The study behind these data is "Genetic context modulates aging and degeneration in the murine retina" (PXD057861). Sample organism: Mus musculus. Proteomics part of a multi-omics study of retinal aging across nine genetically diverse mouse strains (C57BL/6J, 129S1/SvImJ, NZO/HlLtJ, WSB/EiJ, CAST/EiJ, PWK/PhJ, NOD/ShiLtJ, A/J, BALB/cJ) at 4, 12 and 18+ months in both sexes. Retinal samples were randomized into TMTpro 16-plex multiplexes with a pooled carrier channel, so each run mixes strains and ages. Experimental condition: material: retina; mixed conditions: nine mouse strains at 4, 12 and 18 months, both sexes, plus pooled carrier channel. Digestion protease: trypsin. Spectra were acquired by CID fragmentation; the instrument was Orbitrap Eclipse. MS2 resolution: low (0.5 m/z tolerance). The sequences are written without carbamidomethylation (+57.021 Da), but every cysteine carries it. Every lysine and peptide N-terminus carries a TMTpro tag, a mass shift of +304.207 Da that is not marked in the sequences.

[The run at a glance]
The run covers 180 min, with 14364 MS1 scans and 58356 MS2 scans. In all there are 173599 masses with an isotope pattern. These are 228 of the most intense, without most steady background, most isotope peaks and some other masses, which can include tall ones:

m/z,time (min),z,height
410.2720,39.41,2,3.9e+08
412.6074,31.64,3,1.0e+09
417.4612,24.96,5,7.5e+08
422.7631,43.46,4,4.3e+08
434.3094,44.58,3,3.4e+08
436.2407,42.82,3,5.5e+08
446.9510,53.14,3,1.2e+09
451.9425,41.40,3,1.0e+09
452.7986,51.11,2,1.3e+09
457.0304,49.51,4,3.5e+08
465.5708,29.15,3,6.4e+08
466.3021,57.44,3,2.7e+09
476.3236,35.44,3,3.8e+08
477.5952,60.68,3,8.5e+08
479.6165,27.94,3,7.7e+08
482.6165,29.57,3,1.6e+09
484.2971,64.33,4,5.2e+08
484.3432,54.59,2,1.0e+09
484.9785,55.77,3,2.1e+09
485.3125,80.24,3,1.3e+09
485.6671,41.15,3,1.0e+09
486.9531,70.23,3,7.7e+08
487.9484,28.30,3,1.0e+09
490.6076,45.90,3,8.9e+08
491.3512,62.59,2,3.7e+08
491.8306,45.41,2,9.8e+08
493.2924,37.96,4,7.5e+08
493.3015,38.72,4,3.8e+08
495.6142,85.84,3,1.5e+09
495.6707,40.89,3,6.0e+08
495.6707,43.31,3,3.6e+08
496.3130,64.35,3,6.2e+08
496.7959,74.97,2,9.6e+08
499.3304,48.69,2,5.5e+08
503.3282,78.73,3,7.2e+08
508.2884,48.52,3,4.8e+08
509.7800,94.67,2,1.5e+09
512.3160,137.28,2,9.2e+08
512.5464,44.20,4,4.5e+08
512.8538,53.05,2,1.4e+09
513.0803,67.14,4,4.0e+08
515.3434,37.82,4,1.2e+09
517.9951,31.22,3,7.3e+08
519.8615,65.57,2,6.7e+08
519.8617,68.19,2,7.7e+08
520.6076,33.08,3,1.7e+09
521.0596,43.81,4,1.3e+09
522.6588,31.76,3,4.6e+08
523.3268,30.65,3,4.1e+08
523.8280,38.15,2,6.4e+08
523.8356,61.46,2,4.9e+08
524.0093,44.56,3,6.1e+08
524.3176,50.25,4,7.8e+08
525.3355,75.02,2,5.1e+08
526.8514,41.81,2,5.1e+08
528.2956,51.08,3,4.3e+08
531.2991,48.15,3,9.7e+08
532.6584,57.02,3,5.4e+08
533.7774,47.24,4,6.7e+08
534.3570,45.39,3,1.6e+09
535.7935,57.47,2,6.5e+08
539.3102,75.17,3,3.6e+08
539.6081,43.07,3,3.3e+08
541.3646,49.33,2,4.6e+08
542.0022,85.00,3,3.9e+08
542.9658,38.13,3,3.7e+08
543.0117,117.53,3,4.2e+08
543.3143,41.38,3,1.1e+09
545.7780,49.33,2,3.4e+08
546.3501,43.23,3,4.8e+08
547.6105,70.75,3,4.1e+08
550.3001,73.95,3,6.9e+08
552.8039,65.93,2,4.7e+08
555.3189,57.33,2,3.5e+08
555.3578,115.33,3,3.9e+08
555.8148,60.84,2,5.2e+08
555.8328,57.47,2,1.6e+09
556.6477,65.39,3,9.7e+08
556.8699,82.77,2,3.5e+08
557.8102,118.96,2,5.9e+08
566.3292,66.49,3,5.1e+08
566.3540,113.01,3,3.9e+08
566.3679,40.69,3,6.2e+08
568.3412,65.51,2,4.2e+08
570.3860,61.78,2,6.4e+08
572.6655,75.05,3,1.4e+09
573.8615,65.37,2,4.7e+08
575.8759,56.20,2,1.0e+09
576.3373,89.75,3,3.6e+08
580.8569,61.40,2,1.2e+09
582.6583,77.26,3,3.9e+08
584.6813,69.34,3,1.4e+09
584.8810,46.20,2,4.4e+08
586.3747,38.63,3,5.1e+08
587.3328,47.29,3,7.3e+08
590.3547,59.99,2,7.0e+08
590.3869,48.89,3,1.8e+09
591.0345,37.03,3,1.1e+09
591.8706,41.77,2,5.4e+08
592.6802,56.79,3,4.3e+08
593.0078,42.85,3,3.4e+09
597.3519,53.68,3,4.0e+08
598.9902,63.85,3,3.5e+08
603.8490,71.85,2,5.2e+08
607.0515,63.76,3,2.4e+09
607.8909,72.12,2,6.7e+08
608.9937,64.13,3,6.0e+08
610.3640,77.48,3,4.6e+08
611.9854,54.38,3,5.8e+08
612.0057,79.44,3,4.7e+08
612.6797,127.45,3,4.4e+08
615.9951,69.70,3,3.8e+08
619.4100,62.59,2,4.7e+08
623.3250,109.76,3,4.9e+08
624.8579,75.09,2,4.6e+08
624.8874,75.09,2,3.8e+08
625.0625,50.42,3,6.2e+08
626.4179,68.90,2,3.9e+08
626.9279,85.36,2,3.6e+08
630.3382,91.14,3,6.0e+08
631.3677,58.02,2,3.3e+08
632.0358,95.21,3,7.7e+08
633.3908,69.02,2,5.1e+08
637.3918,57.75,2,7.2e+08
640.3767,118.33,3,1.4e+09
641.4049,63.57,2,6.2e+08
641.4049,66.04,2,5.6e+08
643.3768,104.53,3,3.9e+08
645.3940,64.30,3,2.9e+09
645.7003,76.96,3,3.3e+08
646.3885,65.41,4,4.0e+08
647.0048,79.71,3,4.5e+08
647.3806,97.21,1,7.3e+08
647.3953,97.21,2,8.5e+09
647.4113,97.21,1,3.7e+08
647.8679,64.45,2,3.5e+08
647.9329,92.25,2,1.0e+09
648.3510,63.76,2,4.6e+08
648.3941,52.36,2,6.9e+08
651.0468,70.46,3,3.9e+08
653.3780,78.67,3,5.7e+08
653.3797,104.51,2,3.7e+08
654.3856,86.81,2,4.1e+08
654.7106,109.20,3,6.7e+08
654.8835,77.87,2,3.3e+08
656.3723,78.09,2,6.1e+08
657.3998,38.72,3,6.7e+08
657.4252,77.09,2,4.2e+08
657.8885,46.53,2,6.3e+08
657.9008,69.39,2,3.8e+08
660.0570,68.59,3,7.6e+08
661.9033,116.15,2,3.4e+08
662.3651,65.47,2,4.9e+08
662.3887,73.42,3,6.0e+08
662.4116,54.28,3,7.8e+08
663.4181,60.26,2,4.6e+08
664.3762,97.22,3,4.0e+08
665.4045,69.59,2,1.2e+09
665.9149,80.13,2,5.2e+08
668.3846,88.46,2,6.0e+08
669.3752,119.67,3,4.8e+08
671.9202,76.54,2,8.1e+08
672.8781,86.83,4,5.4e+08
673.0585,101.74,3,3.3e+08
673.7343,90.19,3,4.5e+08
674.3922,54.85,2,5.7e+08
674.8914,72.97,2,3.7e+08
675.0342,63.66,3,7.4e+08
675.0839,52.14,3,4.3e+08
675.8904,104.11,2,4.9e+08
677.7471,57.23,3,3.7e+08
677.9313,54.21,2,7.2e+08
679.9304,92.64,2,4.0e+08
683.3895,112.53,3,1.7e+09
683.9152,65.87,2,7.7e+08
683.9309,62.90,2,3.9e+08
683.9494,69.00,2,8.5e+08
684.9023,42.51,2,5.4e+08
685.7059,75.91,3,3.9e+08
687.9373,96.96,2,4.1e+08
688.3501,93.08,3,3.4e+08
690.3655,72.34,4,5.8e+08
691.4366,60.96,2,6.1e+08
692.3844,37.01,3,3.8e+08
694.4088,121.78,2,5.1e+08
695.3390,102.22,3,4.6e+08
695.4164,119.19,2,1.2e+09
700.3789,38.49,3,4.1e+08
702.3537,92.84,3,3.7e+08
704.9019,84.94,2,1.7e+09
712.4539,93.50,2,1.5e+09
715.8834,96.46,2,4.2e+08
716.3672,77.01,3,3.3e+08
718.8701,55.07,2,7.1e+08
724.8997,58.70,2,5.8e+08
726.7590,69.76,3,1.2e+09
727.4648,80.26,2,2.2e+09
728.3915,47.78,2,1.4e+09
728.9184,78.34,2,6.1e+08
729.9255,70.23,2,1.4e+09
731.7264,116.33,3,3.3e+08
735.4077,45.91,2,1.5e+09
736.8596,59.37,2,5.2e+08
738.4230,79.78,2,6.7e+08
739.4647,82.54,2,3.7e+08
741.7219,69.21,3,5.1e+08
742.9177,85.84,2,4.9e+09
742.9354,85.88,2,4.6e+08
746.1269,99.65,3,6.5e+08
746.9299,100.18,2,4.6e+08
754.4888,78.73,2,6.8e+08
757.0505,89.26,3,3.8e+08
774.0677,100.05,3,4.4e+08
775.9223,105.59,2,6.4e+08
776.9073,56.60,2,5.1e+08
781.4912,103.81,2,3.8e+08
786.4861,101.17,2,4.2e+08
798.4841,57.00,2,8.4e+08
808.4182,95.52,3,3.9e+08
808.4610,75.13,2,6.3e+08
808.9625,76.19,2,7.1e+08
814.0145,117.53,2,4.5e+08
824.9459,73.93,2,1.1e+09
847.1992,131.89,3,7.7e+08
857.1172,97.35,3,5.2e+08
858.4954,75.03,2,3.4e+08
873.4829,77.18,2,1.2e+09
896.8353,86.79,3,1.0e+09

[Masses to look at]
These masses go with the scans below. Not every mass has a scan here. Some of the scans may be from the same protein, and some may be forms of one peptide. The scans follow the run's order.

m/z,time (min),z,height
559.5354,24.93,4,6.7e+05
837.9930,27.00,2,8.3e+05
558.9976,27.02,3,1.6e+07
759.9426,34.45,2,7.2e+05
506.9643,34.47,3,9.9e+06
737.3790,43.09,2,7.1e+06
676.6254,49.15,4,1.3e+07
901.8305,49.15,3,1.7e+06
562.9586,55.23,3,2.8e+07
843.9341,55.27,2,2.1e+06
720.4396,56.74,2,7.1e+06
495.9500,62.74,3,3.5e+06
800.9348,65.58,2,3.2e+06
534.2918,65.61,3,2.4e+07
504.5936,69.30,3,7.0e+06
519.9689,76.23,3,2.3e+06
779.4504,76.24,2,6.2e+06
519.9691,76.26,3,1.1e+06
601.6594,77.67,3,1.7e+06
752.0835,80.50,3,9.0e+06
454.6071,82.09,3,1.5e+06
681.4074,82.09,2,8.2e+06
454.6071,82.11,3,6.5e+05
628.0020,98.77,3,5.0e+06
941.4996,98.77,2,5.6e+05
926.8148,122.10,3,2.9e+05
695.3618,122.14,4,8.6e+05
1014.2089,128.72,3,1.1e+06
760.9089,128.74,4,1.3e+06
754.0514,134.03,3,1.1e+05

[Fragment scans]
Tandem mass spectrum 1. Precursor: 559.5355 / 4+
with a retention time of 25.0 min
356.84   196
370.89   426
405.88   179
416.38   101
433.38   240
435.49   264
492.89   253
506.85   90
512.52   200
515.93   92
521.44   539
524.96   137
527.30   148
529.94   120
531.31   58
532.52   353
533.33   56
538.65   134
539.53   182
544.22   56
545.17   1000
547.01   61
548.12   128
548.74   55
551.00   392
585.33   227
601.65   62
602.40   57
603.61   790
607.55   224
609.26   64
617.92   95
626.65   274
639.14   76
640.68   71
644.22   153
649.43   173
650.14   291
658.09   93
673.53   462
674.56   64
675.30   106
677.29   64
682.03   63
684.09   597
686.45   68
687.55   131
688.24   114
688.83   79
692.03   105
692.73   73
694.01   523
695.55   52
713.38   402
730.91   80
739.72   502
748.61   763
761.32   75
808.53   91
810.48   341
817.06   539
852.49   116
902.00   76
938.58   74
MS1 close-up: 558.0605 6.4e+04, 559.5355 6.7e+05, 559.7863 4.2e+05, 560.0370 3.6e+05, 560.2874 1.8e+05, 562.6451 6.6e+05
First choice: QVAHEDGQQQHQEQLR [confident, 99%]
From: Golgi integral membrane protein 4 (Golim4, Q8BXA1)
Labelled peaks:
ion	m/z
b4^2	370.89
y6^2	405.88
y3	416.38
b1	433.38
b5^2	435.49
b6^2	492.89
b7^2	521.44
b2	532.52
b2+i	533.33
y4 or y13^3	545.17
b3	603.61
y10^2	626.65
b9^2	649.43
y5	673.53
y5+i	674.56
y11^2	684.09
b10^2	713.38
y12^2	748.61
y6	810.48
y13^2	817.06
y14^2 or b5-NH3	852.49
y7	938.58

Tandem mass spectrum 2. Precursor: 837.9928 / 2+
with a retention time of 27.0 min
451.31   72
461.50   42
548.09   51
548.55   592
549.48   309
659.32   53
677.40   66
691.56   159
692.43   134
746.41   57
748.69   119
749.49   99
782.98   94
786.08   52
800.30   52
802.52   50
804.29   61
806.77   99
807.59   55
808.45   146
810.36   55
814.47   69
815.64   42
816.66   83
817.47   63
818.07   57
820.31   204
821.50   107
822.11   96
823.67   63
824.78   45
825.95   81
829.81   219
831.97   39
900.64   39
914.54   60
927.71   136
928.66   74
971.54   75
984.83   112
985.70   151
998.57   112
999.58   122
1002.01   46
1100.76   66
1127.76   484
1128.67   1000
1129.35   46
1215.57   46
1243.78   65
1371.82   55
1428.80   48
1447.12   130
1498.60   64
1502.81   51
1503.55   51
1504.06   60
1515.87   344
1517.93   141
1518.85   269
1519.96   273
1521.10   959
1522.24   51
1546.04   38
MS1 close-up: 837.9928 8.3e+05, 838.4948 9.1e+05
First choice: RTEHVAEPK [confident, 99%]
From: Protein MGARP (Mgarp, Q8VI64)
Labelled peaks:
ion	m/z
b1	461.50
y2	548.55
b3	691.56
y4	748.69
b5	927.71
b5+i	928.66
y6	984.83
b7	1127.76

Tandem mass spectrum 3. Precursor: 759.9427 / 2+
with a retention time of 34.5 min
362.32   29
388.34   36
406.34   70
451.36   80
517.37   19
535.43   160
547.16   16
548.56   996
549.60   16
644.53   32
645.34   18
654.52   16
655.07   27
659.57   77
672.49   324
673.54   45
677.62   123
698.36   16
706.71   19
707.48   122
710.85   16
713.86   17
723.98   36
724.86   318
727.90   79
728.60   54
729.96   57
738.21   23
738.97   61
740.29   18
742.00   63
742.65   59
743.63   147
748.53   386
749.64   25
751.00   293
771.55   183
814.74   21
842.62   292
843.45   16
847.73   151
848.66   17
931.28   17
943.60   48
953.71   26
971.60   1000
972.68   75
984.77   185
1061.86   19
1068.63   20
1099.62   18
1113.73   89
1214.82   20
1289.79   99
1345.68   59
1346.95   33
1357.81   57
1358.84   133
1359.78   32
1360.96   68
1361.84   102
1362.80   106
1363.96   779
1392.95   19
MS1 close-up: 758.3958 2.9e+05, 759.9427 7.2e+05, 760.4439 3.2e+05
Compared with scan 2, this peptide measures about 156.10 Da lighter. Shared peaks include that scan's y2, y4 and y6. Moved by the same mass: that scan's b3 to 535.43 (b2 here), b5 to 771.55 (b4 here), b7 to 971.60 (b6 here).
First choice: TEHVAEPK [confident, 99%]
From: Protein MGARP (Mgarp, Q8VI64)
Labelled peaks:
ion	m/z
b1	406.34
y1	451.36
b2-H2O	517.37
b2	535.43
y2	548.56
y2+i	549.60
a3	644.53
y3-H2O	659.57
b3	672.49
b3+i	673.54
y3	677.62
a4	743.63
y4	748.53
y4+i	749.64
prec-H2O^2	751.00
b4	771.55
b5	842.62
b5+i	843.45
y5	847.73
y5+i	848.66
a6	943.60
b6-H2O	953.71
b6	971.60
b6+i	972.68
y6	984.77
b7	1068.63
y7	1113.73

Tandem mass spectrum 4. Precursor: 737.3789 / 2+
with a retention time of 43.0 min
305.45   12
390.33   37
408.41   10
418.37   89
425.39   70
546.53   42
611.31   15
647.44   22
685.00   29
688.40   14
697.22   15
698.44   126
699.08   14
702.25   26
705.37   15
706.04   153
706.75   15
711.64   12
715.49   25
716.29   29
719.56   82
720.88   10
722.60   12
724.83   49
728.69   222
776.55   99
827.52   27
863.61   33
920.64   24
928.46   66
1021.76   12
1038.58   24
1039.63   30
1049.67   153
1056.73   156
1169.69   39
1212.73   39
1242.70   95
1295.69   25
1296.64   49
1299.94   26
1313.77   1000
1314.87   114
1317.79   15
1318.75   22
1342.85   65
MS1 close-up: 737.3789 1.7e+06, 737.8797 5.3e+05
First choice: LQTESGEYSR [confident, 99%]
From: Myosin-1 (Myh1, Q5SX40)
Labelled peaks:
ion	m/z
a1	390.33
b1	418.37
y3	425.39
b2	546.53
b3	647.44
y6	698.44
prec-H2O^2	728.69
b4	776.55
y7	827.52
b5	863.61
b6	920.64
y8	928.46
y9-H2O	1038.58
y9-NH3	1039.63
b7	1049.67
y9	1056.73
b8	1212.73
b9	1299.94

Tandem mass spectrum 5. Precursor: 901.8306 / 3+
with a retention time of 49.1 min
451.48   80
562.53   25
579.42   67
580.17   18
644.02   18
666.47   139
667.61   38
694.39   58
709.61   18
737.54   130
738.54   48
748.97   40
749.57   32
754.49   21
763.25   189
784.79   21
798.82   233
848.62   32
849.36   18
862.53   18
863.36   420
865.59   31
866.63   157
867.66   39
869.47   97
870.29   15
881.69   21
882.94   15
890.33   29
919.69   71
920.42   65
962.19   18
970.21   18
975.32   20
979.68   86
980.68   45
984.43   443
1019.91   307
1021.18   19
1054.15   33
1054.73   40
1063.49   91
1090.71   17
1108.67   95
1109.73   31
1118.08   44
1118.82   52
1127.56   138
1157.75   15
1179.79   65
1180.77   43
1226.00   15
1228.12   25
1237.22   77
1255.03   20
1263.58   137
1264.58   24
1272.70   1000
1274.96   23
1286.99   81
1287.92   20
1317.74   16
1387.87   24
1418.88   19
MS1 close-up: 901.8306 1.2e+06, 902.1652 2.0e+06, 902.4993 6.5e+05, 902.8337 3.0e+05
First choice: QKYEETHAELEASQK [confident, 99%]
From: Myosin-1 (Myh1, Q5SX40) (or a close relative)
Labelled peaks:
ion	m/z
y1	451.48
y2-NH3	562.53
y3	666.47
y3+i	667.61
b6^2	694.39
y4	737.54
y4+i	738.54
b7^2	763.25
b8^2	798.82
b9^2	863.36
b2	865.59
y5	866.63
y5+i	867.66
b10^2	919.69
y6	979.68
y6+i	980.68
b11^2	984.43
b12^2	1019.91
b13-H2O^2	1054.15
b13^2	1063.49
y7	1108.67
y7+i	1109.73
b4	1157.75
y8	1179.79
y8+i	1180.77
b5	1286.99
b5+i	1287.92
b6	1387.87

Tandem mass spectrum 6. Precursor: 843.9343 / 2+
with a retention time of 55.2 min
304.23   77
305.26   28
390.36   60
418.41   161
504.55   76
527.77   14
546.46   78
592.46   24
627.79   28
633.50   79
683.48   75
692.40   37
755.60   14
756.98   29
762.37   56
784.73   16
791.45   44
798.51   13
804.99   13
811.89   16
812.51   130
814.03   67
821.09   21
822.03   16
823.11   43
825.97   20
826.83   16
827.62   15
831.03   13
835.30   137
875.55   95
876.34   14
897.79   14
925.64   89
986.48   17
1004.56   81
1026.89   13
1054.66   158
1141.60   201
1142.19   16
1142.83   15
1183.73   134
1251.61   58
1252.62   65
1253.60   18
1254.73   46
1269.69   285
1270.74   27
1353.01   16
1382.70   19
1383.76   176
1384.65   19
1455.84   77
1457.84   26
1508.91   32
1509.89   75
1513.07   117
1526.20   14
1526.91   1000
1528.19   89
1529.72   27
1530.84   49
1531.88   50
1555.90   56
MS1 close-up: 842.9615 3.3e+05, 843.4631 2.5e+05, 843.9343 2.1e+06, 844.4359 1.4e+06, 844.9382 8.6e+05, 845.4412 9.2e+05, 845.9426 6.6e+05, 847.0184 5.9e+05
First choice: IQHELEEAEER [possible, 50%]; alternatively LQHELEEAEER [possible, 50%]
From: Myosin-1 (Myh1, Q5SX40) (or a close relative)
Labelled peaks under the best match:
ion	m/z
y2	304.23
a1	390.36
b1	418.41
b2	546.46
b7^2	592.46
y5	633.50
b3	683.48
b10^2	756.98
y6	762.37
b4	812.51
prec-H2O^2	835.30
y7	875.55
b5	925.64
y8	1004.56
b6	1054.66
y9	1141.60
b7	1183.73
y10-H2O	1251.61
y10-NH3	1252.62
y10-NH3+i	1253.60
b8	1254.73
y10	1269.69
y10+i	1270.74
b9	1383.76
b9+i	1384.65

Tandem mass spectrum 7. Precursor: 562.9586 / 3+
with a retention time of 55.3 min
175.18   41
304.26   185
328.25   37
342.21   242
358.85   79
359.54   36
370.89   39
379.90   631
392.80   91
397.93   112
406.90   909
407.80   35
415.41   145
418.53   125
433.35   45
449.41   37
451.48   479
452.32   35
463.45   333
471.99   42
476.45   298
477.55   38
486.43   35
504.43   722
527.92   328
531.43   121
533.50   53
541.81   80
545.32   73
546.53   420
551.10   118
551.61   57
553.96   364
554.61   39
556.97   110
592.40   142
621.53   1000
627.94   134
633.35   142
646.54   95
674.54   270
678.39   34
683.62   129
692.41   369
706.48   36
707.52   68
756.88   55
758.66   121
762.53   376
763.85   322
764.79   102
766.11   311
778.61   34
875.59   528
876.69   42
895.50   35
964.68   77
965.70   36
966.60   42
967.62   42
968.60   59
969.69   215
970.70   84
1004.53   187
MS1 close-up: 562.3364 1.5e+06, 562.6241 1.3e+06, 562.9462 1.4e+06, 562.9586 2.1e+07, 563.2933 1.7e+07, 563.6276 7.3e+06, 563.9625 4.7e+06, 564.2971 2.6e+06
First choice: IQHELEEAEER [possible, 50%]; alternatively LQHELEEAEER [possible, 50%]
From: Myosin-1 (Myh1, Q5SX40) (or a close relative)
Labelled peaks under the best match:
ion	m/z
y1	175.18
y2	304.26
b4^2	406.90
y3-H2O	415.41
b1	418.53
y3	433.35
b5^2	463.45
y4-H2O	486.43
y4	504.43
b6^2	527.92
b2	546.53
b7^2	592.40
b8^2	627.94
y5	633.35
b3	683.62
b9^2	692.41
y6	762.53
y7	875.59
y7+i	876.69
y8	1004.53

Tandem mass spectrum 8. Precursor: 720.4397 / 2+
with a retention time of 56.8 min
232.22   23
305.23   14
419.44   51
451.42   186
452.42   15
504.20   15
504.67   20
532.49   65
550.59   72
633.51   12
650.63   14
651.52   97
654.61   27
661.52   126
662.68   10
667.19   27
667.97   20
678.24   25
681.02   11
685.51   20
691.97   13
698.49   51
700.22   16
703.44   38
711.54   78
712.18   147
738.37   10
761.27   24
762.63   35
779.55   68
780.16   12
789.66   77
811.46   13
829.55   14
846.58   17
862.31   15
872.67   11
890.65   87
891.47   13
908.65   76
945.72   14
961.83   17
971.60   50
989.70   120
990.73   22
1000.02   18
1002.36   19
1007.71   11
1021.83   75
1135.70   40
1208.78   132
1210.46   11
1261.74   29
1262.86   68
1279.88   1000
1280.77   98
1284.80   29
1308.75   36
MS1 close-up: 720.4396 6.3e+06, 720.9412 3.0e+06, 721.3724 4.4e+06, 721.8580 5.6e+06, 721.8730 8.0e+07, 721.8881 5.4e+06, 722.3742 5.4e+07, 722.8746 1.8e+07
First choice: NLEQTVK [confident, 99%]
From: Myosin-1 (Myh1, Q5SX40) (or a close relative)
Labelled peaks:
ion	m/z
b1	419.44
y1	451.42
y1+i	452.42
y2	550.59
y3	651.52
b3	661.52
b3+i	662.68
prec-H2O^2	711.54
y4-NH3	762.63
y4	779.55
b4	789.66
b5	890.65
b5+i	891.47
y5	908.65
b6-H2O	971.60
b6	989.70
b6+i	990.73
y6	1021.83

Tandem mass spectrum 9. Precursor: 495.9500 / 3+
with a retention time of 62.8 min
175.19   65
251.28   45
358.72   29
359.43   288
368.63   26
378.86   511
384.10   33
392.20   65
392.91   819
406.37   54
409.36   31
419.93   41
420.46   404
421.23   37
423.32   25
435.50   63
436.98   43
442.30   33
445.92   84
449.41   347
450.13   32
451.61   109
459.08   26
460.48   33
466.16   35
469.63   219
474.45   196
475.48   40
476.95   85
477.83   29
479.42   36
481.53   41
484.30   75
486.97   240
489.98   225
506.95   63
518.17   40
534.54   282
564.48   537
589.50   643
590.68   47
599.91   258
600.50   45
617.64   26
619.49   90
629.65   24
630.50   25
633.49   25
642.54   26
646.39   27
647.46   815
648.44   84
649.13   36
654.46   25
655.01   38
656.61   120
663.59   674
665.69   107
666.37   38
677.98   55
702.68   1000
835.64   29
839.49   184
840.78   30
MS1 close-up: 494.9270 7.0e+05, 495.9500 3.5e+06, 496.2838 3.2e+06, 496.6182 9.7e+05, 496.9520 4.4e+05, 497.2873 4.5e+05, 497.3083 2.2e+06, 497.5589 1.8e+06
First choice: TQLHLDDALR [confident, 99%]
From: Myosin-1 (Myh1, Q5SX40) (or a close relative)
Labelled peaks:
ion	m/z
y1	175.19
y3	359.43
b4^2	392.91
b1	406.37
y7^2	420.46
b5^2	449.41
y4	474.45
y4+i	475.48
y8^2	476.95
b6^2	506.95
b2	534.54
b7^2	564.48
y5	589.50
y5+i	590.68
b8^2	599.91
a3	619.49
b3-NH3	630.50
b3	647.46
b3+i	648.44
b9^2	656.61
y6	702.68
y7	839.49

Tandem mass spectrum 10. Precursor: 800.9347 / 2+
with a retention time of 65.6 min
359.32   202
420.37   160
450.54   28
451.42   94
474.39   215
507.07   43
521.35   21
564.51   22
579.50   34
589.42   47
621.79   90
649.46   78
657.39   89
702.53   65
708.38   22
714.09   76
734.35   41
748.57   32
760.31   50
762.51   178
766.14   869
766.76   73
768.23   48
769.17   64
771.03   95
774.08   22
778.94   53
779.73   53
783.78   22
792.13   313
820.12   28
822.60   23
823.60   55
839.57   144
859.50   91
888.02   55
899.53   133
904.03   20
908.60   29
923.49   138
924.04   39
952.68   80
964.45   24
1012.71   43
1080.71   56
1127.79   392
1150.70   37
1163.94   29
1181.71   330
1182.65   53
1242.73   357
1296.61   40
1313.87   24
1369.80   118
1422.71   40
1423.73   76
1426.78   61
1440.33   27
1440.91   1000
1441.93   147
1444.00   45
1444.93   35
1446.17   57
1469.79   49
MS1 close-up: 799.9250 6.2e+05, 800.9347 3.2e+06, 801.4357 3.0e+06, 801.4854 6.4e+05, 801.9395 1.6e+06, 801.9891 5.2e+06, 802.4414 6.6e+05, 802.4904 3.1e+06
Compared with scan 9, the neutral mass is about 115.03 Da heavier. The peaks in common include that scan's y3, y4, y5, y6 and y7. Shifted by that mass, divided by the ion's charge: scan 9's b1 to 521.35 (b2 here), b2 to 649.46 (b3 here), b3 to 762.51 (b4 here), b7^2 to 621.79 (b8^2 here), b8^2 to 657.39 (b9^2 here).
First choice: DTQLHLDDALR [confident, 99%]
From: Myosin-1 (Myh1, Q5SX40) (or a close relative)
Labelled peaks:
ion	m/z
y3	359.32
b1	420.37
y4	474.39
b2	521.35
y5	589.42
b8^2	621.79
b3	649.46
b9^2	657.39
y6	702.53
b4	762.51
prec-H2O^2	792.13
y7-NH3	822.60
y7	839.57
b5	899.53
y8	952.68
b6	1012.71
y9	1080.71
b7	1127.79
y10	1181.71
y10+i	1182.65
b8	1242.73
b9	1313.87
b10	1426.78

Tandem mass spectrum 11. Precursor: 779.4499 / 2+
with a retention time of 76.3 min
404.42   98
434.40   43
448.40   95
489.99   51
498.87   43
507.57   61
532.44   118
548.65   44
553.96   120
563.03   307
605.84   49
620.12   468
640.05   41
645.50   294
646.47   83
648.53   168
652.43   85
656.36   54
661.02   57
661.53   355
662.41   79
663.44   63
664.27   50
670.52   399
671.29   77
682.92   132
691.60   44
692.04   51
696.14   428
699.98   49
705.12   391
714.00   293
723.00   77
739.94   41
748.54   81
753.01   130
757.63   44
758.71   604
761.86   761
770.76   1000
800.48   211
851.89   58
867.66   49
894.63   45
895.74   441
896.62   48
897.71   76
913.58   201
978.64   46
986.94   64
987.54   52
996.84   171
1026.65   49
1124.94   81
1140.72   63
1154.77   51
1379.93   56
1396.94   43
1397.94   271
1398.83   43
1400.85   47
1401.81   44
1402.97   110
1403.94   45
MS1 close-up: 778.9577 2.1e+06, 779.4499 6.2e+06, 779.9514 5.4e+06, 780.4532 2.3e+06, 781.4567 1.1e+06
First choice: VQLLHTQNTSL [confident, 99%]
From: Myosin-1 (Myh1, Q5SX40) (or a close relative)
Labelled peaks:
ion	m/z
b1	404.42
y4	434.40
b5^2 or y8-H2O^2	448.40
b2	532.44
b7-H2O^2	553.96
b7^2	563.03
b8^2	620.12
b3	645.50
b3+i	646.47
b9^2	670.52
b10^2	714.00
b4	758.71
prec-H2O^2	770.76
y7	800.48
a5	867.66
b5	895.74
y8	913.58
b6-H2O	978.64
b6	996.84
y9	1026.65
b7	1124.94
y10	1154.77

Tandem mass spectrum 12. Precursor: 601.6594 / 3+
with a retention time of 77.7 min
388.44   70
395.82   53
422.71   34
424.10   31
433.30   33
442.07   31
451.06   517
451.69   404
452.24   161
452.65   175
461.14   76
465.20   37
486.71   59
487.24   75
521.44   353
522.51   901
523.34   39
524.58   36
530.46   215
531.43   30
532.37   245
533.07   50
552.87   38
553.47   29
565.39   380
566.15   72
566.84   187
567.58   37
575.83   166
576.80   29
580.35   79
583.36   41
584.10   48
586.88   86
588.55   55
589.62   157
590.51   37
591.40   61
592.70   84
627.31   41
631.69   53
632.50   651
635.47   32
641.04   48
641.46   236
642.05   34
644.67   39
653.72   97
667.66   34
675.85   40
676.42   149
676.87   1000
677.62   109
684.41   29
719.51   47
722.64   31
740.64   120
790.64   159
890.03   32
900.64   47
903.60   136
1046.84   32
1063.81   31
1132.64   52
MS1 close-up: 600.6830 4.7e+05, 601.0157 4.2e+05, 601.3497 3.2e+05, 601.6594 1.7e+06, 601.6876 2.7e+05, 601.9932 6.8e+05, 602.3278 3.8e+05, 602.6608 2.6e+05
First choice: EDAVALCSMAK [confident, 99%]
From: Isobutyryl-CoA dehydrogenase, mitochondrial (Acad8, Q9D7B6)
Labelled peaks:
ion	m/z
y5^2	451.06
y1	451.69
a2	521.44
y2	522.51
y2+i	523.34
b7^2	532.37
b8^2	575.83
y8^2	592.70
b9-H2O^2	632.50
b9^2	641.46
y3	653.72
b10^2	676.87
b4	719.51
y4-H2O	722.64
y4	740.64
b5	790.64
y5	900.64
b6	903.60
b7	1063.81

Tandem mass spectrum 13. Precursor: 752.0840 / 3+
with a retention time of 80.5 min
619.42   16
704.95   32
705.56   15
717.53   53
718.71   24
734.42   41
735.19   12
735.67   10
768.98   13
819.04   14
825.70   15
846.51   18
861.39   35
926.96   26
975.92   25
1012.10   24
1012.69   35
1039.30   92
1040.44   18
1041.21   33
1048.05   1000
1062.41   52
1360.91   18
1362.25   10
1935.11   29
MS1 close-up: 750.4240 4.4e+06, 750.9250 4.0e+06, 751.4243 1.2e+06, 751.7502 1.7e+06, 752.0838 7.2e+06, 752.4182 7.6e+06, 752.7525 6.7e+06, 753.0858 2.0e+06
First choice: GQEDLKEQLAMVER [probable, 90%]
From: Myosin-1 (Myh1, Q5SX40) (or a close relative)
Labelled peaks:
ion	m/z
b3	619.42
b4-NH3	717.53
b4-NH3+i	718.71
b4	734.42
y7	846.51
b10^2	861.39
b11^2	926.96
b12^2	975.92

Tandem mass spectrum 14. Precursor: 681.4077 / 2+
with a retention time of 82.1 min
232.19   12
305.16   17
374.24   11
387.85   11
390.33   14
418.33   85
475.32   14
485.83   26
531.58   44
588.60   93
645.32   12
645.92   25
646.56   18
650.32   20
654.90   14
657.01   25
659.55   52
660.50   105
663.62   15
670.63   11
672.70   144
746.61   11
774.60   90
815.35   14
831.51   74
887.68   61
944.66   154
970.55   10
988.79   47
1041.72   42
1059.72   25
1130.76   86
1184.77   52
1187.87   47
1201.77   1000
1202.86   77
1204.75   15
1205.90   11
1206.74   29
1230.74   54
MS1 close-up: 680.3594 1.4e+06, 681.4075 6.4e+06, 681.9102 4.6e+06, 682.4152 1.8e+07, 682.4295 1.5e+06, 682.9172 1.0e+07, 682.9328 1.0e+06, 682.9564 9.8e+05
First choice: LINELTAQR [confident, 99%]
From: Myosin-1 (Myh1, Q5SX40) (or a close relative)
Labelled peaks:
ion	m/z
b1	418.33
b2	531.58
y5	588.60
prec-H2O^2	672.70
b4	774.60
y7	831.51
b5	887.68
y8	944.66
b6	988.79
b7-H2O	1041.72
b7	1059.72
b8	1187.87

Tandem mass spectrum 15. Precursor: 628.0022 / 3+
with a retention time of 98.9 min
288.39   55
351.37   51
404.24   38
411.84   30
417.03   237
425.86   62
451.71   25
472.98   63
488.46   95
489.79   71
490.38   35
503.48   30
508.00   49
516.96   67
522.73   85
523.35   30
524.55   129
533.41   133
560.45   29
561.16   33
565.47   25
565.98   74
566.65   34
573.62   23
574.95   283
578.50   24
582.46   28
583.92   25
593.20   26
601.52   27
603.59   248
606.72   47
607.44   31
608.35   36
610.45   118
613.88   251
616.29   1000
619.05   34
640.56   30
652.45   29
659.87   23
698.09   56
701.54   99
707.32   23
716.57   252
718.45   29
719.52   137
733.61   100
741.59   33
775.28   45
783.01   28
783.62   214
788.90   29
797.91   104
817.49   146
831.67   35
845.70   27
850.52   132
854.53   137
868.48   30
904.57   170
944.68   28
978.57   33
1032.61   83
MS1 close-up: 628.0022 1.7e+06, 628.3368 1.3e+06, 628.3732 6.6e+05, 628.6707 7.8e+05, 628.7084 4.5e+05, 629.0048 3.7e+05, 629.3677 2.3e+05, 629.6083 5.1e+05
First choice: VVESMQSTLDAEIR [confident, 99%]
From: Myosin-1 (Myh1, Q5SX40) (or a close relative)
Labelled peaks:
ion	m/z
y2	288.39
y4	488.46
b2	503.48
y9^2	516.96
b7-H2O^2	524.55
b7^2	533.41
b8-H2O^2	574.95
y10^2	582.46
b8^2	583.92
y5	603.59
b4-H2O	701.54
y6	716.57
b4	719.52
b11^2	733.61
b12^2	797.91
y7	817.49
b5	850.52
b13^2	854.53
y8	904.57
b6	978.57
y9	1032.61

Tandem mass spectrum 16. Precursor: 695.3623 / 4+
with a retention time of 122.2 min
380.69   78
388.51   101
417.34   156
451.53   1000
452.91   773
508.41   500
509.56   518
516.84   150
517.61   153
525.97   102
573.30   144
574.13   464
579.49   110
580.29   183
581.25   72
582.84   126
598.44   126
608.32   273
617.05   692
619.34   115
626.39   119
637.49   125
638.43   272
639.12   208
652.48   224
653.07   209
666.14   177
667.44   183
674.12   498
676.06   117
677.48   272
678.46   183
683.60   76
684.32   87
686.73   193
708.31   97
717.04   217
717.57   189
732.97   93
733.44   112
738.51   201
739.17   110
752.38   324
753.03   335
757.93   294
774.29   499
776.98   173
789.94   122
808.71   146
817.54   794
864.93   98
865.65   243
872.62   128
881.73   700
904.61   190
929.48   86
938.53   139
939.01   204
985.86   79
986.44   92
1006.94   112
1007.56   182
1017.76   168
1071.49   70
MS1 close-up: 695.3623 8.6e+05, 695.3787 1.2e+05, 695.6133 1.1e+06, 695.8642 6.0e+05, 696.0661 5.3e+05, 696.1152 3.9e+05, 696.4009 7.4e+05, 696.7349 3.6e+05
First choice: SELQAALEEAEASLEHEEGK [confident, 99%]
From: Myosin-1 (Myh1, Q5SX40)
Labelled peaks:
ion	m/z
y1	451.53
y2	508.41
b7^2	509.56
y8^2	617.05
y3	637.49
b10^2	674.12
y10^2	717.04
b11^2	738.51
y11^2	752.38
b12^2	774.29
y13^2	881.73
b6	904.61
b7	1017.76
b17^2	1071.49

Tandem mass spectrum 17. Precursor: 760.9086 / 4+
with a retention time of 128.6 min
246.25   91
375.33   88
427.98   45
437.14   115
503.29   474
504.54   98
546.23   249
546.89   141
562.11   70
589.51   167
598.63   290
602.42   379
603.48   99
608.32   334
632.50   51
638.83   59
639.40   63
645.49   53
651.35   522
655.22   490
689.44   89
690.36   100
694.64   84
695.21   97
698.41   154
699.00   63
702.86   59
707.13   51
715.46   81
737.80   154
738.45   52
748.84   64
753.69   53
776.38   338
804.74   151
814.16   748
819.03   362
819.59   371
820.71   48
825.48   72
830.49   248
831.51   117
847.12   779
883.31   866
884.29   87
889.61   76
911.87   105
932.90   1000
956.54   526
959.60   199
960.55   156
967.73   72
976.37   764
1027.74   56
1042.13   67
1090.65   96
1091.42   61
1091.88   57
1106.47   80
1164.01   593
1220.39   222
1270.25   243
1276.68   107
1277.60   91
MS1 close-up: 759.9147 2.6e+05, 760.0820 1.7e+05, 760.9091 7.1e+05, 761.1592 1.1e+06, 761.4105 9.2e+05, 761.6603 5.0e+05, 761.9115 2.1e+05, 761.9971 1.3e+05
First choice: KLETDISQIQGEMEDIVQEAR [confident, 99%]
From: Myosin-1 (Myh1, Q5SX40) (or a close relative)
Labelled peaks:
ion	m/z
y2	246.25
y3	375.33
y4	503.29
b5^2	598.63
y5	602.42
y5+i	603.48
y11^2	638.83
b6^2	655.22
b7^2 or y6-NH3	698.41
y12^2	702.86
y6	715.46
b9^2	819.03
y7	830.49
y7+i	831.51
b10^2	883.31
b11^2	911.87
y8	959.60
y8+i	960.55
b12^2	976.37
y9	1090.65
b14^2	1106.47
b15^2	1164.01
b16^2	1220.39
y11	1276.68
y11+i	1277.60

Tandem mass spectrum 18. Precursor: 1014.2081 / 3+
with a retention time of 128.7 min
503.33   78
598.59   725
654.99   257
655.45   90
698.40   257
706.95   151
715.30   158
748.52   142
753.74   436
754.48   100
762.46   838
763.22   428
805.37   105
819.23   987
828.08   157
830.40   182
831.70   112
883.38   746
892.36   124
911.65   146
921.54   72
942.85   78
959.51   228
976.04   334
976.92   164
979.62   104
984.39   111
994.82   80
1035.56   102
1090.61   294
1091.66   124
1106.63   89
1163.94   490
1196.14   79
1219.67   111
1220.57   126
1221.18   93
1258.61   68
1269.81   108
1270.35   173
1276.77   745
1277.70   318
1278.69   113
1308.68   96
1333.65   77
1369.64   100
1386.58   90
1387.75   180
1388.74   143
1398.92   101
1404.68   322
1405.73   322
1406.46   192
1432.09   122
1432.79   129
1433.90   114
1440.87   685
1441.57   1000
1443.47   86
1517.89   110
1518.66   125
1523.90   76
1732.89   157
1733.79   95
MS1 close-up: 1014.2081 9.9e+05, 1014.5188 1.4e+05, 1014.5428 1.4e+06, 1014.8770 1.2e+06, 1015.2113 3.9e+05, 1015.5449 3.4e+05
Same neutral mass as scan 17, in a different charge state and at about the same time. Shared peaks include that scan's b15^2, b16^2, y4, y6, y7, y8, y9 and y11.
First choice: KLETDISQIQGEMEDIVQEAR [confident, 99%]
From: Myosin-1 (Myh1, Q5SX40) (or a close relative)
Labelled peaks:
ion	m/z
y4	503.33
b5^2	598.59
b6^2	654.99
y6-NH3 or b7^2	698.40
y6	715.30
b8^2	762.46
b9^2	819.23
y7	830.40
b10^2	883.38
b11^2	911.65
y8	959.51
b12^2	976.04
b3	979.62
y9	1090.61
y9+i	1091.66
b15^2	1163.94
y10	1219.67
b16^2	1220.57
y11-H2O	1258.61
b17^2	1269.81
y11	1276.77
y11+i	1277.70
b6	1308.68
b18^2	1333.65
y12	1404.68
y12+i	1405.73
y13	1517.89
b8	1523.90
y15	1732.89
y15+i	1733.79

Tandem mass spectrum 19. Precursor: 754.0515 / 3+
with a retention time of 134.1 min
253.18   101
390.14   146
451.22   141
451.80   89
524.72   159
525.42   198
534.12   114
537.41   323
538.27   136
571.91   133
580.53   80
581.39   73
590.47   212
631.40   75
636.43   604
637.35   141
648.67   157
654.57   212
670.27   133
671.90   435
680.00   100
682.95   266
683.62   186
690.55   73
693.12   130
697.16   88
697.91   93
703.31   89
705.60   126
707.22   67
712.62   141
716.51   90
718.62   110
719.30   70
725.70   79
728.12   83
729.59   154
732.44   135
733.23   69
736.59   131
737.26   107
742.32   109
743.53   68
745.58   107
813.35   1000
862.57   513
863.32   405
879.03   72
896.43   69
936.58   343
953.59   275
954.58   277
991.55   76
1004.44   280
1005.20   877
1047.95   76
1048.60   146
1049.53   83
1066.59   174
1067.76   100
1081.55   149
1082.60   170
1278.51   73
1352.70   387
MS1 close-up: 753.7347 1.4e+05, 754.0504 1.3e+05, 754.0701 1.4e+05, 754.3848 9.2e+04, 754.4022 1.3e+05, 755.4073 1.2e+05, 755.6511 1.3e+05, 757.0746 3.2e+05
First choice: LSDQCTGLQGFLVFHSF [confident, 99%]
From: Tubulin alpha-4A chain (Tuba4a, P68368)
Labelled peaks:
ion	m/z
y2	253.18
y3	390.14
y4	537.41
y4+i	538.27
b8^2	590.47
y5	636.43
y5+i	637.35
b9^2	654.57
b10^2	682.95
b12^2	813.35
b13^2	862.57
y7	896.43
y8	953.59
b6-H2O	991.55
b15^2	1004.44
b16^2	1047.95
b7	1066.59
b7+i	1067.76
y9	1081.55
y12	1352.70

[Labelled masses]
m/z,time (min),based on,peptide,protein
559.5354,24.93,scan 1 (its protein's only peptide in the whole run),QVAHEDGQQQHQEQLR,Golim4 (rests on one peptide)
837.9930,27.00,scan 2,RTEHVAEPK,Mgarp
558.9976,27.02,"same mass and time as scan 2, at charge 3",RTEHVAEPK,Mgarp
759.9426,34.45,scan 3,TEHVAEPK,Mgarp
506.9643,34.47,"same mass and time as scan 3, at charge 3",TEHVAEPK,Mgarp
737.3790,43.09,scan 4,LQTESGEYSR,Myh1
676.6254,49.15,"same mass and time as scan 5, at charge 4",QKYEETHAELEASQK,Myh1 (or a close relative)
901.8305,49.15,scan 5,QKYEETHAELEASQK,Myh1 (or a close relative)
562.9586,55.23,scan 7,IQHELEEAEER (I or L uncertain),Myh1 (or a close relative)
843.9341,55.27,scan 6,IQHELEEAEER (I or L uncertain),Myh1 (or a close relative)
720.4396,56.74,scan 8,NLEQTVK,Myh1 (or a close relative)
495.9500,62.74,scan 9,TQLHLDDALR,Myh1 (or a close relative)
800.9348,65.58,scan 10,DTQLHLDDALR,Myh1 (or a close relative)
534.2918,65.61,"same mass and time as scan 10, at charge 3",DTQLHLDDALR,Myh1 (or a close relative)
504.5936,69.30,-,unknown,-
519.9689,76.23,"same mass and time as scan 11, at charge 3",VQLLHTQNTSL,Myh1 (or a close relative)
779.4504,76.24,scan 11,VQLLHTQNTSL,Myh1 (or a close relative)
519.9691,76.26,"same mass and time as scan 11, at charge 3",VQLLHTQNTSL,Myh1 (or a close relative)
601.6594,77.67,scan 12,EDAVALCSMAK,Acad8
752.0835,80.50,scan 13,GQEDLKEQLAMVER,Myh1 (or a close relative)
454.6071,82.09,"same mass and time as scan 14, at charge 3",LINELTAQR,Myh1 (or a close relative)
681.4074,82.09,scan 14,LINELTAQR,Myh1 (or a close relative)
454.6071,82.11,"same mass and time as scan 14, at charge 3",LINELTAQR,Myh1 (or a close relative)
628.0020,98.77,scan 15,VVESMQSTLDAEIR,Myh1 (or a close relative)
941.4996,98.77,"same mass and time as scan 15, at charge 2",VVESMQSTLDAEIR,Myh1 (or a close relative)
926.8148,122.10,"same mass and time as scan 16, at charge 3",SELQAALEEAEASLEHEEGK,Myh1
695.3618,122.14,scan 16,SELQAALEEAEASLEHEEGK,Myh1
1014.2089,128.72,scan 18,KLETDISQIQGEMEDIVQEAR,Myh1 (or a close relative)
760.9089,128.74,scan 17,KLETDISQIQGEMEDIVQEAR,Myh1 (or a close relative)
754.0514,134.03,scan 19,LSDQCTGLQGFLVFHSF,Tuba4a

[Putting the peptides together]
- Scans 2 and 3: 2 peptides of Protein MGARP (Mgarp, Q8VI64). These scans cover residues 74-82 of its 283 residues.
- Scans 4, 5, 6, 7, 8, 9, 10, 11, 13, 14, 15, 16, 17 and 18: 12 peptides of Myosin-1 (Myh1, Q5SX40). These scans cover residues 1276-1284, 1287-1296, 1465-1479, 1545-1564, 1600-1613, 1659-1683, 1720-1730, 1736-1756, 1792-1798 and 1906-1916 of its 1942 residues. 10 of the peptides could also come from a close relative.